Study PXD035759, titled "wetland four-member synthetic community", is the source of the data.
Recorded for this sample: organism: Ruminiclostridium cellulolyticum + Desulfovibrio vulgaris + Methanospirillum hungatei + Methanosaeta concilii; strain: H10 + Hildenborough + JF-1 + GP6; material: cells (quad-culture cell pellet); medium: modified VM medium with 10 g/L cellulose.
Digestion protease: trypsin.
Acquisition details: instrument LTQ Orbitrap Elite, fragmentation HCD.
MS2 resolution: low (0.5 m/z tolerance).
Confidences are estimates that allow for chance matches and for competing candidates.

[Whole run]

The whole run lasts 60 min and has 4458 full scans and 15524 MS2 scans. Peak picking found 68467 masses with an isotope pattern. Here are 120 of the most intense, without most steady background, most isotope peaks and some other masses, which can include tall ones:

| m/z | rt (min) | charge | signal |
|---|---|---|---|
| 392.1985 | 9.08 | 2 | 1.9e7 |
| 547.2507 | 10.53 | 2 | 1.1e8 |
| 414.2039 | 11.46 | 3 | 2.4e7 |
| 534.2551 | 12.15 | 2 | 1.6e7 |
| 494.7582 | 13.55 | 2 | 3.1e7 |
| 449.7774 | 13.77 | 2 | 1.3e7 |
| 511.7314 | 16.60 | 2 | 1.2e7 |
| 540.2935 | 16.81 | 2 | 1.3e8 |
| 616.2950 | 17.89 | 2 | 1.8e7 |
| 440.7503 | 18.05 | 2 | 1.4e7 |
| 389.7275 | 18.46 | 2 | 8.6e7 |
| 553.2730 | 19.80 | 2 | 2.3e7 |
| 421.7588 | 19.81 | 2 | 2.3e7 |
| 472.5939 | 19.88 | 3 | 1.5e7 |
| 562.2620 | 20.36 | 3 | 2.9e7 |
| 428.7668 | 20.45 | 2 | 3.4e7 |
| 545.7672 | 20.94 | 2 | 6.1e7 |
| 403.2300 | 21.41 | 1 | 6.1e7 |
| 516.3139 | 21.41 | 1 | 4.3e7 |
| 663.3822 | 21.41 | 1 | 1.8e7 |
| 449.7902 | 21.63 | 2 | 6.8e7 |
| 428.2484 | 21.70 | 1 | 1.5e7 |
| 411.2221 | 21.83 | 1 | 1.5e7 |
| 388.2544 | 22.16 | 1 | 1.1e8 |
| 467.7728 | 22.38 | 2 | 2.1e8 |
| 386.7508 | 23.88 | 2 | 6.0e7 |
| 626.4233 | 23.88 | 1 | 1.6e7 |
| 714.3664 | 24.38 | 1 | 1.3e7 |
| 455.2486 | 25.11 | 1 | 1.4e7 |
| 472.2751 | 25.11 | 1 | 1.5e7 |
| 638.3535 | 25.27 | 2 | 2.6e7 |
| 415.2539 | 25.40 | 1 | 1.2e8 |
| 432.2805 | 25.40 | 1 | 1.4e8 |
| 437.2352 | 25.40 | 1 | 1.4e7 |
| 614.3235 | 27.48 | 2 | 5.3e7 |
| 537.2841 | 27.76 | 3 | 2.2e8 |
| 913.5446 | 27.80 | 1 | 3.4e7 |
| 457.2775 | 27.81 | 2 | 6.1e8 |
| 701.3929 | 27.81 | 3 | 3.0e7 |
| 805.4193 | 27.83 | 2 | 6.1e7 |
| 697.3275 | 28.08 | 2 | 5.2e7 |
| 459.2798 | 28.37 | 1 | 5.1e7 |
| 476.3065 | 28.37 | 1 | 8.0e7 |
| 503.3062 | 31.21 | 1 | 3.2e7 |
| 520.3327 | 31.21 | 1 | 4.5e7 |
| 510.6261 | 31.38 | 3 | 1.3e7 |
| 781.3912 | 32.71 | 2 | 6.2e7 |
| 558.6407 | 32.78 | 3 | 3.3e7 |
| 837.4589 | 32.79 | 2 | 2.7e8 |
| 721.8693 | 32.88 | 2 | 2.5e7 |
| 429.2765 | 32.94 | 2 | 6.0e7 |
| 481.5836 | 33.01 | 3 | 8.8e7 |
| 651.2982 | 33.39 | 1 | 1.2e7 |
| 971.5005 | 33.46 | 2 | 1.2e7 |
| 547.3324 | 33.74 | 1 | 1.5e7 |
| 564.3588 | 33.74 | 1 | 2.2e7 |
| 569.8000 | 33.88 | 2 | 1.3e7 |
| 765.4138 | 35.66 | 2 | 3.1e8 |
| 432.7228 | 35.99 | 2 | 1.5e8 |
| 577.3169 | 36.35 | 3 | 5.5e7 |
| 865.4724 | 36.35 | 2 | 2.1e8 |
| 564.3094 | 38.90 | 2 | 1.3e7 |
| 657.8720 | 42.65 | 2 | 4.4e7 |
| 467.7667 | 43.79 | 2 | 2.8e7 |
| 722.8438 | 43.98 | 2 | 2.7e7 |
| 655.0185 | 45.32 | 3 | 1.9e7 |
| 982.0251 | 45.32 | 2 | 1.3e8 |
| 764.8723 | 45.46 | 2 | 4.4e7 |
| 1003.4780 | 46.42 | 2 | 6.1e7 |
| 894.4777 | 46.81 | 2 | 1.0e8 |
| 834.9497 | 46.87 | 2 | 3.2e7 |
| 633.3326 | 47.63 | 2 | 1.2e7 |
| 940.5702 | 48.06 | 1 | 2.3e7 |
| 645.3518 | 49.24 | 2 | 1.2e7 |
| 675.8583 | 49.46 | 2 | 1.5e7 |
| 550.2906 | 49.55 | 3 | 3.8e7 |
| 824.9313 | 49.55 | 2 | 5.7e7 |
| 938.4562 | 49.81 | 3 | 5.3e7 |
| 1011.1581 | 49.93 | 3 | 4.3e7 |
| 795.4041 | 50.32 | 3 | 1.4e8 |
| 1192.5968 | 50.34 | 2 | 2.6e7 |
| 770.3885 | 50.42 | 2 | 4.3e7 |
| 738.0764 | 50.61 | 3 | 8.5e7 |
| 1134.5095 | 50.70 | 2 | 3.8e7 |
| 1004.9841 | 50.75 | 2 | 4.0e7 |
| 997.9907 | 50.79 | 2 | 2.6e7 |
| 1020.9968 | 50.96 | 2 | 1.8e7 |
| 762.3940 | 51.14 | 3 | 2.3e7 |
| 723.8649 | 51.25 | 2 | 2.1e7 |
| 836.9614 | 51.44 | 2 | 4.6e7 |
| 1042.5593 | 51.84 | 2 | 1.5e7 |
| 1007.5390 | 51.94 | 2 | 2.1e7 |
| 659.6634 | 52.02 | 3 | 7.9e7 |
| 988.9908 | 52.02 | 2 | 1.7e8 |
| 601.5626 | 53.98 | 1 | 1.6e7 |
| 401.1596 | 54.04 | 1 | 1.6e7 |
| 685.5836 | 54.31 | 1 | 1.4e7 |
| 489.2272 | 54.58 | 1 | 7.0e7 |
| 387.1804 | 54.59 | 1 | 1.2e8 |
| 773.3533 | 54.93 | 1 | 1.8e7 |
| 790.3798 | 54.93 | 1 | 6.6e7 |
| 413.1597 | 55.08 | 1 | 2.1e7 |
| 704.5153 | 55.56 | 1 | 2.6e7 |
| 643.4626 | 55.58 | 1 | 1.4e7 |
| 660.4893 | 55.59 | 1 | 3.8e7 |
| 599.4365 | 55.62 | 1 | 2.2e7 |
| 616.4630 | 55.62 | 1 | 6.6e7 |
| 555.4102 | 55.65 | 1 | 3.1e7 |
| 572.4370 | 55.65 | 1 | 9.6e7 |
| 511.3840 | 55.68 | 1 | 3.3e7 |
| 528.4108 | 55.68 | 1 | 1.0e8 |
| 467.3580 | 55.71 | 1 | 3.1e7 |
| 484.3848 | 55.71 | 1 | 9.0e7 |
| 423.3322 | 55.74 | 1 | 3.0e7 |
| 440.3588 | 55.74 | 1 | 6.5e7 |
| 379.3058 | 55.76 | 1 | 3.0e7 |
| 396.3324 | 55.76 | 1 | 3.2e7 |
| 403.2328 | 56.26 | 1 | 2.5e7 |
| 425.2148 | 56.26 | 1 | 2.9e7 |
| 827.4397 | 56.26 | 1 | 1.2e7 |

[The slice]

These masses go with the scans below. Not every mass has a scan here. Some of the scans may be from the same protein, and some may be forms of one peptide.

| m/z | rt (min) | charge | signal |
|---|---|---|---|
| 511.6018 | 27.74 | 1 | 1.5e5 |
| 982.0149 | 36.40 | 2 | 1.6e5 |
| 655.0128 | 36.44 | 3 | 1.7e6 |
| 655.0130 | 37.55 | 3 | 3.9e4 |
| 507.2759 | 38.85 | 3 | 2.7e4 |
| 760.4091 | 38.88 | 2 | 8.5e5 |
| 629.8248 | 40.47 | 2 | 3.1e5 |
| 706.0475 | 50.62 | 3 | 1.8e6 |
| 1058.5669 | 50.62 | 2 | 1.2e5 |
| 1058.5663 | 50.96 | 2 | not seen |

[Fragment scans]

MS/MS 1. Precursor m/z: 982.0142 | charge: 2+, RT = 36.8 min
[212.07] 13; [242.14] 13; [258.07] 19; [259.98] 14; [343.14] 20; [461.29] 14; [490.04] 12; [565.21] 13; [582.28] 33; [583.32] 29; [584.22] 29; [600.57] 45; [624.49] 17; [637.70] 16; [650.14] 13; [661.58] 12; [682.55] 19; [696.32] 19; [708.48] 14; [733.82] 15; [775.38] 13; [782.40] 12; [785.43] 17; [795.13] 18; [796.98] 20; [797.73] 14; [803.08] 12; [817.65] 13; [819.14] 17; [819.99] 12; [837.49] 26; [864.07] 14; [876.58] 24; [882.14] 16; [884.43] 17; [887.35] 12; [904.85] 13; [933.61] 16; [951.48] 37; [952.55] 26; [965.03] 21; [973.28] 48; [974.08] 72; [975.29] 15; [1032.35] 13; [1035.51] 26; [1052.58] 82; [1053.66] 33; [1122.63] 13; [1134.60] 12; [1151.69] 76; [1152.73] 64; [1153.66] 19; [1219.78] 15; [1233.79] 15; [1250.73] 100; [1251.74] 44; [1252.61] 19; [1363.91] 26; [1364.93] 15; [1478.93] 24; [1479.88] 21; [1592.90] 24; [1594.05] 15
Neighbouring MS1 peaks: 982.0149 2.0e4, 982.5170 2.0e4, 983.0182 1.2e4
Possible sequences:
  EAGLNDIVVTNGRYGLGSK, 0.99
Source protein: Pyruvate:ferredoxin oxidoreductase (Ccel_0016, B8I3S7)
Peak annotations: {"y12": 1250.73, "y10": 1052.58, "y11": 1151.69, "y11 M+1": 1152.73, "precursor-H2O++": 973.28, "y12 M+1": 1251.74, "y9": 951.48, "b6-H2O": 582.28, "y10 M+1": 1053.66, "y8": 837.49, "y9 M+1": 952.55, "y13": 1363.91, "y14": 1478.93, "y15": 1592.90, "y14 M+1": 1479.88, "y15++": 796.98, "b7-NH3": 696.32, "b3": 258.07, "y13++": 682.55, "y6": 624.49, "y17++": 882.14, "y15 M+1": 1594.05, "y13 M+1": 1364.93, "y5": 461.29, "y11-NH3": 1134.60}

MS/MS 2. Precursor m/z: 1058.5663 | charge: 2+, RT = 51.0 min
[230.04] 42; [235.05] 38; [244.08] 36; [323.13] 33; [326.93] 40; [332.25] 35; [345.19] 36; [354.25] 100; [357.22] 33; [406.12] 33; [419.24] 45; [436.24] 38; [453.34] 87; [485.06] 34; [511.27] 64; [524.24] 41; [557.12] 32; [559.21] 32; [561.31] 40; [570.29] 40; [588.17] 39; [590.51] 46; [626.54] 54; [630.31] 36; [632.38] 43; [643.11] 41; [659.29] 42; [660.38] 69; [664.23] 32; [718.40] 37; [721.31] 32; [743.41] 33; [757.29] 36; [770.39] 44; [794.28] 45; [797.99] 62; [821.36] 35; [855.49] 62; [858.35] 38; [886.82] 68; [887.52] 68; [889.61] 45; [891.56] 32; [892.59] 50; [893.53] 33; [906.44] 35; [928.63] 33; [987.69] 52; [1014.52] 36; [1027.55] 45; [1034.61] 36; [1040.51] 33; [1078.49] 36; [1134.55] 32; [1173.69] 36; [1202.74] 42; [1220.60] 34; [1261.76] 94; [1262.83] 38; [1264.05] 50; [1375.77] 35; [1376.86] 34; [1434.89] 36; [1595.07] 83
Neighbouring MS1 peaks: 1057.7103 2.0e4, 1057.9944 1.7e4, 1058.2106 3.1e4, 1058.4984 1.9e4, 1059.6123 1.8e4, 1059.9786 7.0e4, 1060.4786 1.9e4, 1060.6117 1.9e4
Possible sequences:
  SKEPGALGDPLYLDVATTLR, 0.90
Source protein: Pyruvate:ferredoxin oxidoreductase (Ccel_0016, B8I3S7)
Peak annotations: {"y11": 1261.76, "y6": 660.38, "b9": 855.49, "y5": 561.31, "b6": 570.29, "y11 M+1": 1262.83, "b3": 345.19}

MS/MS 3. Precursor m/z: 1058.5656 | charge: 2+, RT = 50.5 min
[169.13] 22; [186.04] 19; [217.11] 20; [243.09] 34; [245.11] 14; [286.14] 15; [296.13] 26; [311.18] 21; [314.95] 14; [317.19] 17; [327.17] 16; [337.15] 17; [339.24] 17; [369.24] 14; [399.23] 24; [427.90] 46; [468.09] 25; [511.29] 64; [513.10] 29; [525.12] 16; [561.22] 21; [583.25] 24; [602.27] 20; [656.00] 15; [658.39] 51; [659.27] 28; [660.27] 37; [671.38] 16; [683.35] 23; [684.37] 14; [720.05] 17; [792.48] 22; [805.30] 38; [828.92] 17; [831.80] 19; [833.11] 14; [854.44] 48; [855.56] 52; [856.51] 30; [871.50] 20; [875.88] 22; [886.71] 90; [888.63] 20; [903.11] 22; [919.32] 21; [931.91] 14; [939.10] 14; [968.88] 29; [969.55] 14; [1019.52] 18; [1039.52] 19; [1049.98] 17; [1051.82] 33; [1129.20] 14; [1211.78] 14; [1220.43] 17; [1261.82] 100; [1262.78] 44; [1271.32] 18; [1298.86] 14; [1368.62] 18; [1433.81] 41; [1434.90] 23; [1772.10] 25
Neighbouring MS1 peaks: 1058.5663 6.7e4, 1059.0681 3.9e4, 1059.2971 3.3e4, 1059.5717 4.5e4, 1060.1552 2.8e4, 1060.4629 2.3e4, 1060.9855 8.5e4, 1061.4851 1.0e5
Same precursor as scan 2 and at about the same time. The peaks in common include scan 2's b9, y5, y6 and y11.
Possible sequences:
  SKEPGALGDPLYLDVATTLR, 0.90
Source protein: Pyruvate:ferredoxin oxidoreductase (Ccel_0016, B8I3S7)
Peak annotations: {"y11": 1261.82, "y17++": 886.71, "b9": 855.56, "y11 M+1": 1262.78, "y13": 1433.81, "y6": 660.27, "y9": 1051.82, "b9 M+1": 856.51, "y17": 1772.10, "y10++": 583.25, "y13 M+1": 1434.90, "b7": 683.35, "y5": 561.22, "y8-NH3": 871.50, "y8": 888.63, "precursor-H2O++": 1049.98, "a3": 317.19, "b3-H2O": 327.17, "b12-NH3": 1211.78}

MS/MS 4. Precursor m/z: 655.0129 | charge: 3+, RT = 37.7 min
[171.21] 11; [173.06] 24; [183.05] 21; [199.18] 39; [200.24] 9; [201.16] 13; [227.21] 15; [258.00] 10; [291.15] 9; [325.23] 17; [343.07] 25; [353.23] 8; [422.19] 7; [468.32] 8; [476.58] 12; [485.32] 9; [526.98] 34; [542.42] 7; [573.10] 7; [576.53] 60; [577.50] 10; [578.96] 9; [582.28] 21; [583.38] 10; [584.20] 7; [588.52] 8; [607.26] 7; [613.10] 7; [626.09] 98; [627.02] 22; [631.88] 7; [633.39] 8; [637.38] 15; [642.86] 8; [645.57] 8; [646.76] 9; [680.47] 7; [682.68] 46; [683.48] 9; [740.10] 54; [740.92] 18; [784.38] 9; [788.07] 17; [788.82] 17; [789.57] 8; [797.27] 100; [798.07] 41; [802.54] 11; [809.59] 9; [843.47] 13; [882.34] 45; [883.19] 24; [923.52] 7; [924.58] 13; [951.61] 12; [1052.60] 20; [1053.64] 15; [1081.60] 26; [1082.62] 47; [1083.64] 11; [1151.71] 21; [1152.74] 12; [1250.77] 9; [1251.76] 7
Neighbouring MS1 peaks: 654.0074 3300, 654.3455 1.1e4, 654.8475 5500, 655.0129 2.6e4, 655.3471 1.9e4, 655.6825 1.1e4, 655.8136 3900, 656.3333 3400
The same neutral mass as scan 1, at another charge. Recurring here: that scan's b3, y9, y10, y11, y12, y13++, y15++ and y17++.
Possible sequences:
  EAGLNDIVVTNGRYGLGSK, 0.99
Source protein: Pyruvate:ferredoxin oxidoreductase (Ccel_0016, B8I3S7)
Peak annotations: {"y15++": 797.27, "y12++": 626.09, "y11++": 576.53, "y14++": 740.10, "y13++": 682.68, "y17++": 882.34, "y10++": 526.98, "a2": 173.06, "y11": 1151.71, "b6-H2O": 582.28, "b2-H2O": 183.05, "y10": 1052.60, "y15-H2O++": 788.07, "y10 M+1": 1053.64, "b2": 201.16, "y9": 951.61, "y9++": 476.58, "y11 M+1": 1152.74, "b6-H2O M+1": 583.38, "b3": 258.00, "y12": 1250.77, "a8": 784.38, "y3": 291.15, "b5": 485.32, "b4-H2O": 353.23, "y17+++": 588.52, "y6-NH3": 607.26, "y12 M+1": 1251.76}

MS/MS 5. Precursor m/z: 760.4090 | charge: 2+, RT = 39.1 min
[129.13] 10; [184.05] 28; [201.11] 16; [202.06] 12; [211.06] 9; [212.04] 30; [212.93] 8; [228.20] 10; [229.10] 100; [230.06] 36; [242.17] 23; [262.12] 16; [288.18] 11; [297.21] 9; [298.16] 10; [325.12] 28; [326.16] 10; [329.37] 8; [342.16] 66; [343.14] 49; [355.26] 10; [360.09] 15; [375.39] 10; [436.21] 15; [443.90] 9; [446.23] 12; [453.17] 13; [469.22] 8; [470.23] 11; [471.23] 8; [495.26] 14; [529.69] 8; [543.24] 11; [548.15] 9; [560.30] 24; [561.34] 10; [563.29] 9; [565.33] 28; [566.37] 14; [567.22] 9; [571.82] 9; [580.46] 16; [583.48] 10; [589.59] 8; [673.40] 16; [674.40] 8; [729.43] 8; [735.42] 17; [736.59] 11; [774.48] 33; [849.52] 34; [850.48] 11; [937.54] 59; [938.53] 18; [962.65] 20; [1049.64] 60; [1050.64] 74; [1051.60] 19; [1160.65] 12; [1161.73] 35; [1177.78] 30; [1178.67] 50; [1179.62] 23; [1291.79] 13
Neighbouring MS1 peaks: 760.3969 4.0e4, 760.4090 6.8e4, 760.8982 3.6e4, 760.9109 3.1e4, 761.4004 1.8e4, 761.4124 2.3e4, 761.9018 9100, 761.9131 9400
Possible sequences:
  NNIQLYTINAIDK, 0.99
Source protein: Pyruvate:ferredoxin oxidoreductase (Ccel_0016, B8I3S7)
Peak annotations: {"b2": 229.10, "y9": 1050.64, "b3": 342.16, "y8": 937.54, "y10": 1178.67, "y7": 774.48, "b2-NH3": 212.04, "b5-H2O": 565.33, "b3-NH3": 325.12, "y5": 560.30, "y10 M+1": 1179.62, "y9 M+1": 1051.60, "y8 M+1": 938.53, "y6": 673.40, "a2": 201.11, "y2": 262.12, "y11": 1291.79, "b4-NH3": 453.17, "y4": 446.23, "y10-H2O": 1160.65, "y5-NH3": 543.24, "b4": 470.23, "b5": 583.48, "y1-H2O": 129.13, "y3": 375.39, "y5 M+1": 561.34, "b2-H2O": 211.06, "b6-NH3": 729.43, "y8++": 469.22, "y6 M+1": 674.40}

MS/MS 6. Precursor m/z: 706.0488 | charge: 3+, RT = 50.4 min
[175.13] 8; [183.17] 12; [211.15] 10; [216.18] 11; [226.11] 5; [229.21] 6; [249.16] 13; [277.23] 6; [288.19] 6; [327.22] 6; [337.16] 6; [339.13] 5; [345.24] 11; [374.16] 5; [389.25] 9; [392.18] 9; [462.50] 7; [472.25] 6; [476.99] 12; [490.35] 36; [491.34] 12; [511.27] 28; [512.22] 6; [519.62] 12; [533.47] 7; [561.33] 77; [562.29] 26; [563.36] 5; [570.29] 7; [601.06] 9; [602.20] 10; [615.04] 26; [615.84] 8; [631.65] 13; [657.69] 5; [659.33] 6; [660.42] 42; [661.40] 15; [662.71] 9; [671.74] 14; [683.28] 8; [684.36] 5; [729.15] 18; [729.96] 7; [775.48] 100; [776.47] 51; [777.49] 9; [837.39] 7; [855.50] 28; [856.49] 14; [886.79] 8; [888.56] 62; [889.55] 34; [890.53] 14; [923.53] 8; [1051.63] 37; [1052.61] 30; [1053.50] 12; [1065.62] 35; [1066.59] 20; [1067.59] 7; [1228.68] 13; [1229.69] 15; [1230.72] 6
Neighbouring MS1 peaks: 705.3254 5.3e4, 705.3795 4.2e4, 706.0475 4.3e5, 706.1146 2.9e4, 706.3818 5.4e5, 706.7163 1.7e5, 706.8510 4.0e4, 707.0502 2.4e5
The same neutral mass as scan 2, at another charge. Shared peaks include scan 2's b3, b6, b9, y5 and y6.
Possible sequences:
  SKEPGALGDPLYLDVATTLR, 0.99
Source protein: Pyruvate:ferredoxin oxidoreductase (Ccel_0016, B8I3S7)
Peak annotations: {"y7": 775.48, "y5": 561.33, "y8": 888.56, "y7 M+1": 776.47, "y6": 660.42, "y9": 1051.63, "y4": 490.35, "b11": 1065.62, "y8 M+1": 889.55, "y9 M+1": 1052.61, "b9": 855.50, "y5 M+1": 562.29, "b12++": 615.04, "b11 M+1": 1066.59, "b14++": 729.15, "y6 M+1": 661.40, "b9 M+1": 856.49, "b12": 1228.68, "y11++": 631.65, "b10++": 476.99, "y4 M+1": 491.34, "b3": 345.24, "b2": 216.18, "y3": 389.25, "y17++": 886.79, "b7": 683.28, "y1": 175.13, "b9-H2O": 837.39, "b6": 570.29, "b11++": 533.47, "y2": 288.19, "y4-H2O": 472.25, "b3-H2O": 327.22}

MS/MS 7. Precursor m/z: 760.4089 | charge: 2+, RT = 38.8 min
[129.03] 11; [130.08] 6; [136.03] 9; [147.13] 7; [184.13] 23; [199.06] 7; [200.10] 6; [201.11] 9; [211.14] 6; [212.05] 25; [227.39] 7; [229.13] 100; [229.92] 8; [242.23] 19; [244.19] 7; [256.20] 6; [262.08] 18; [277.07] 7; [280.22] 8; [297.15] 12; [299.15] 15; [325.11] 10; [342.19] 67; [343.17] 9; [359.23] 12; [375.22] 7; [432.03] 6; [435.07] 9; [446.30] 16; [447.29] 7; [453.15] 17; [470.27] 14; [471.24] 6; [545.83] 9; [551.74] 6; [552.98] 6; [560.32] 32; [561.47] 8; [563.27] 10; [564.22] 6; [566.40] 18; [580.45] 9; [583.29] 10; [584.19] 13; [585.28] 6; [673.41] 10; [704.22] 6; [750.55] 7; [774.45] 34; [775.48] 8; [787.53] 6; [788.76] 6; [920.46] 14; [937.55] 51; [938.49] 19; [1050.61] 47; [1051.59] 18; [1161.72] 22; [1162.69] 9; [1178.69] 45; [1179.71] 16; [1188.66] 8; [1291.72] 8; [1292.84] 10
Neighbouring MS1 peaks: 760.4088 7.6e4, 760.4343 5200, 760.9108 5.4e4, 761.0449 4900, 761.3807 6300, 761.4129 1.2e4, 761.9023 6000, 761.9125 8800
The same precursor as scan 5 and at about the same time. Recurring here: scan 5's y4, y5, y6, y7, y8, y9, y10 and y11.
Possible sequences:
  NNIQLYTINAIDK, 0.99
Source protein: Pyruvate:ferredoxin oxidoreductase (Ccel_0016, B8I3S7)
Peak annotations: {"b2": 229.13, "b3": 342.19, "y8": 937.55, "y9": 1050.61, "y10": 1178.69, "y7": 774.45, "y5": 560.32, "b2-NH3": 212.05, "y10-NH3": 1161.72, "y8 M+1": 938.49, "y9 M+1": 1051.59, "b5-NH3": 566.40, "y2": 262.08, "b4-NH3": 453.15, "y4": 446.30, "y10 M+1": 1179.71, "b4": 470.27, "y8-NH3": 920.46, "y1-H2O": 129.03, "b3-NH3": 325.11, "b5": 583.29, "y6": 673.41, "a2": 201.11, "y10-NH3 M+1": 1162.69, "immonium Y": 136.03, "y11": 1291.72, "y5 M+1": 561.47, "y7 M+1": 775.48, "y1": 147.13, "y2-H2O": 244.19, "y3": 375.22, "b2-H2O": 211.14}

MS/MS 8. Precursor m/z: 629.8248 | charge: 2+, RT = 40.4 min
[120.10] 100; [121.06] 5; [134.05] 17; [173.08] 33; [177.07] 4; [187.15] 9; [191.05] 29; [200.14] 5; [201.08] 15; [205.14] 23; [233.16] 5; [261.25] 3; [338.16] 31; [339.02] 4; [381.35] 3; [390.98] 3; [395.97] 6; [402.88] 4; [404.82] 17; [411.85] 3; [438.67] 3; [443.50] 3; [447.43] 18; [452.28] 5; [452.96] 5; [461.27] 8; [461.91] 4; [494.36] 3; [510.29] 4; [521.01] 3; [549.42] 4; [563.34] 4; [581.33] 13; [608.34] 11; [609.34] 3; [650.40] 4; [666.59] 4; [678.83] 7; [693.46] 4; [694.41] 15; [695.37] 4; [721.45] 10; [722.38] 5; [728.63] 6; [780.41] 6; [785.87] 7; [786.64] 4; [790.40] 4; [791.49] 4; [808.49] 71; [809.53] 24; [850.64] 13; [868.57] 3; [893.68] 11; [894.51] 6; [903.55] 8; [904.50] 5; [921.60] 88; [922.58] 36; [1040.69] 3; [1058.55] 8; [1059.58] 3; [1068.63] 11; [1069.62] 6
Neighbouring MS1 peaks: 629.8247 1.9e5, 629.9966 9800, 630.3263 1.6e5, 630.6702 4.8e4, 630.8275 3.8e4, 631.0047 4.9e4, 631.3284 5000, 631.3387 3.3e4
Possible sequences:
  TVATHALNIFGD, 0.99
Source protein: Pyruvate:ferredoxin oxidoreductase (Ccel_0016, B8I3S7)
Peak annotations: {"immonium F": 120.10, "b9": 921.60, "b8": 808.49, "b9 M+1": 922.58, "a2": 173.08, "y3": 338.16, "y2": 191.05, "b8 M+1": 809.53, "y1": 134.05, "b8++": 404.82, "b7": 694.41, "b2": 201.08, "b6": 581.33, "b10": 1068.63, "y10": 1058.55, "b9-H2O": 903.55, "b10 M+1": 1069.62, "a8": 780.41, "b5": 510.29, "b8-H2O": 790.40, "b7 M+1": 695.37, "b6-H2O": 563.34, "y9++": 494.36, "y10 M+1": 1059.58}

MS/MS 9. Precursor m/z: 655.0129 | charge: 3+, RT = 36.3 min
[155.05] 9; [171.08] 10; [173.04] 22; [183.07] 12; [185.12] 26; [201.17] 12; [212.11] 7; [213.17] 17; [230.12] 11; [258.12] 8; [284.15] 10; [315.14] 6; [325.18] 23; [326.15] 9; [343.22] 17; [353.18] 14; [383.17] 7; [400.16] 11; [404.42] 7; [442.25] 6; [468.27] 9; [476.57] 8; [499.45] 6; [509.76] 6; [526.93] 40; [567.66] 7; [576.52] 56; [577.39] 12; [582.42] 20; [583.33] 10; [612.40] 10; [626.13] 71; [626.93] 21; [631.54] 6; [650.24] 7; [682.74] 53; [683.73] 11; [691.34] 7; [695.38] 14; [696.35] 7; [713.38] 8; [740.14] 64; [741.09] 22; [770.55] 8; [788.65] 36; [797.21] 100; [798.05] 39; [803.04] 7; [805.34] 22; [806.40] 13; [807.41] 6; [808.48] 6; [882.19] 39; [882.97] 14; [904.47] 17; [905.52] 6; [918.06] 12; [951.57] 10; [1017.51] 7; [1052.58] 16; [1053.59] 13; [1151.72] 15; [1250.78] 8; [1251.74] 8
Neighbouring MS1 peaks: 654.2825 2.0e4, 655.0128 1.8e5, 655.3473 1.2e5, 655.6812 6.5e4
Same precursor as scan 4. Recurring here: that scan's y11, y11++, y12, y12++, y13++, y14++, y15++ and y17++.
Possible sequences:
  EAGLNDIVVTNGRYGLGSK, 0.99
Source protein: Pyruvate:ferredoxin oxidoreductase (Ccel_0016, B8I3S7)
Peak annotations: {"y15++": 797.21, "y12++": 626.13, "y14++": 740.14, "y11++": 576.52, "y13++": 682.74, "y10++": 526.93, "y17++": 882.19, "a2": 173.04, "a4": 343.22, "y10": 1052.58, "y11": 1151.72, "b7-H2O": 695.38, "b4-H2O": 353.18, "y10 M+1": 1053.59, "b2": 201.17, "b2-H2O": 183.07, "a3": 230.12, "y9": 951.57, "b5-NH3": 468.27, "y12": 1250.78, "b3": 258.12, "b7": 713.38, "y12 M+1": 1251.74, "y9++": 476.57, "y4": 404.42}

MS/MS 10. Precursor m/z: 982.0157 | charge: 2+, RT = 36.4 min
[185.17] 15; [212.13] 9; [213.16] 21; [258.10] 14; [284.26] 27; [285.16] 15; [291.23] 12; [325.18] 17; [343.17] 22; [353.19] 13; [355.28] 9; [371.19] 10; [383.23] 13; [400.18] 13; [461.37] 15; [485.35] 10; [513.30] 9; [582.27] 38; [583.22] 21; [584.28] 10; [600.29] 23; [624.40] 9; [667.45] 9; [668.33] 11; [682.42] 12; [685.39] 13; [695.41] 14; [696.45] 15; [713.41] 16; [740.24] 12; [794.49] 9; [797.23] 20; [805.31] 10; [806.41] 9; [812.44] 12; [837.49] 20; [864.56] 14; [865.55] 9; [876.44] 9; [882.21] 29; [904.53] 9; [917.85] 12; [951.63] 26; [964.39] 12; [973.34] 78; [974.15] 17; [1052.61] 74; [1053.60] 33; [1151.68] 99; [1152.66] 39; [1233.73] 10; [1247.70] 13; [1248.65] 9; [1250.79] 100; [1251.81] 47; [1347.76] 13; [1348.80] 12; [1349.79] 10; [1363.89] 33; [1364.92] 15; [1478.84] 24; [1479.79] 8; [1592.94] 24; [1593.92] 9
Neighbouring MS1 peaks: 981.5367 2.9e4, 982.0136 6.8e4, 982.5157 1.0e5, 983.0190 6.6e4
Same neutral mass as scan 4, at another charge. The peaks in common include that scan's y9, y10, y11, y12, y13++, y14++, y15++ and y17++.
Possible sequences:
  EAGLNDIVVTNGRYGLGSK, 0.99
Source protein: Pyruvate:ferredoxin oxidoreductase (Ccel_0016, B8I3S7)
Peak annotations: {"y12": 1250.79, "y11": 1151.68, "precursor-H2O++": 973.34, "y10": 1052.61, "y12 M+1": 1251.81, "y11 M+1": 1152.66, "b6-H2O": 582.27, "y13": 1363.89, "y10 M+1": 1053.60, "y17++": 882.21, "y9": 951.63, "y14": 1478.84, "y15": 1592.94, "b6": 600.29, "a4": 343.17, "y15++": 797.23, "y8": 837.49, "b7": 713.41, "y13 M+1": 1364.92, "b7-NH3": 696.45, "y5": 461.37, "b7-H2O": 695.41, "b3": 258.10, "b4-H2O": 353.19, "a7": 685.39, "y3": 291.23, "b8": 812.44, "y14++": 740.24, "y13++": 682.42, "b4": 371.19, "y12-NH3": 1233.73, "b5": 485.35, "y15 M+1": 1593.92, "b8-H2O": 794.49, "y6": 624.40, "y14 M+1": 1479.79}

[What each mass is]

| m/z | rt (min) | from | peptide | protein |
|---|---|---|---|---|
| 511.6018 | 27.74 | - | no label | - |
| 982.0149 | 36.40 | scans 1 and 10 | EAGLNDIVVTNGRYGLGSK | Pyruvate:ferredoxin oxidoreductase (B8I3S7) |
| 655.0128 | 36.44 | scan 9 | EAGLNDIVVTNGRYGLGSK | Pyruvate:ferredoxin oxidoreductase (B8I3S7) |
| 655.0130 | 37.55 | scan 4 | EAGLNDIVVTNGRYGLGSK | Pyruvate:ferredoxin oxidoreductase (B8I3S7) |
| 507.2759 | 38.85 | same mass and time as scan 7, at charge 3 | NNIQLYTINAIDK | Pyruvate:ferredoxin oxidoreductase (B8I3S7) |
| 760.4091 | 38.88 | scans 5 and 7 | NNIQLYTINAIDK | Pyruvate:ferredoxin oxidoreductase (B8I3S7) |
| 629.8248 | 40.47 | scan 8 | TVATHALNIFGD | Pyruvate:ferredoxin oxidoreductase (B8I3S7) |
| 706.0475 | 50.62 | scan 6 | SKEPGALGDPLYLDVATTLR | Pyruvate:ferredoxin oxidoreductase (B8I3S7) |
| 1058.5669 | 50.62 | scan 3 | SKEPGALGDPLYLDVATTLR | Pyruvate:ferredoxin oxidoreductase (B8I3S7) |
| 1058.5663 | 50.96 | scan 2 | SKEPGALGDPLYLDVATTLR | Pyruvate:ferredoxin oxidoreductase (B8I3S7) |

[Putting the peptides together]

- Scans 1, 2, 3, 4, 5, 6, 7, 8, 9 and 10: 4 peptides of Pyruvate:ferredoxin oxidoreductase (Ccel_0016, B8I3S7). These scans cover residues 115-126, 330-368 and 538-550 of its 1183 residues.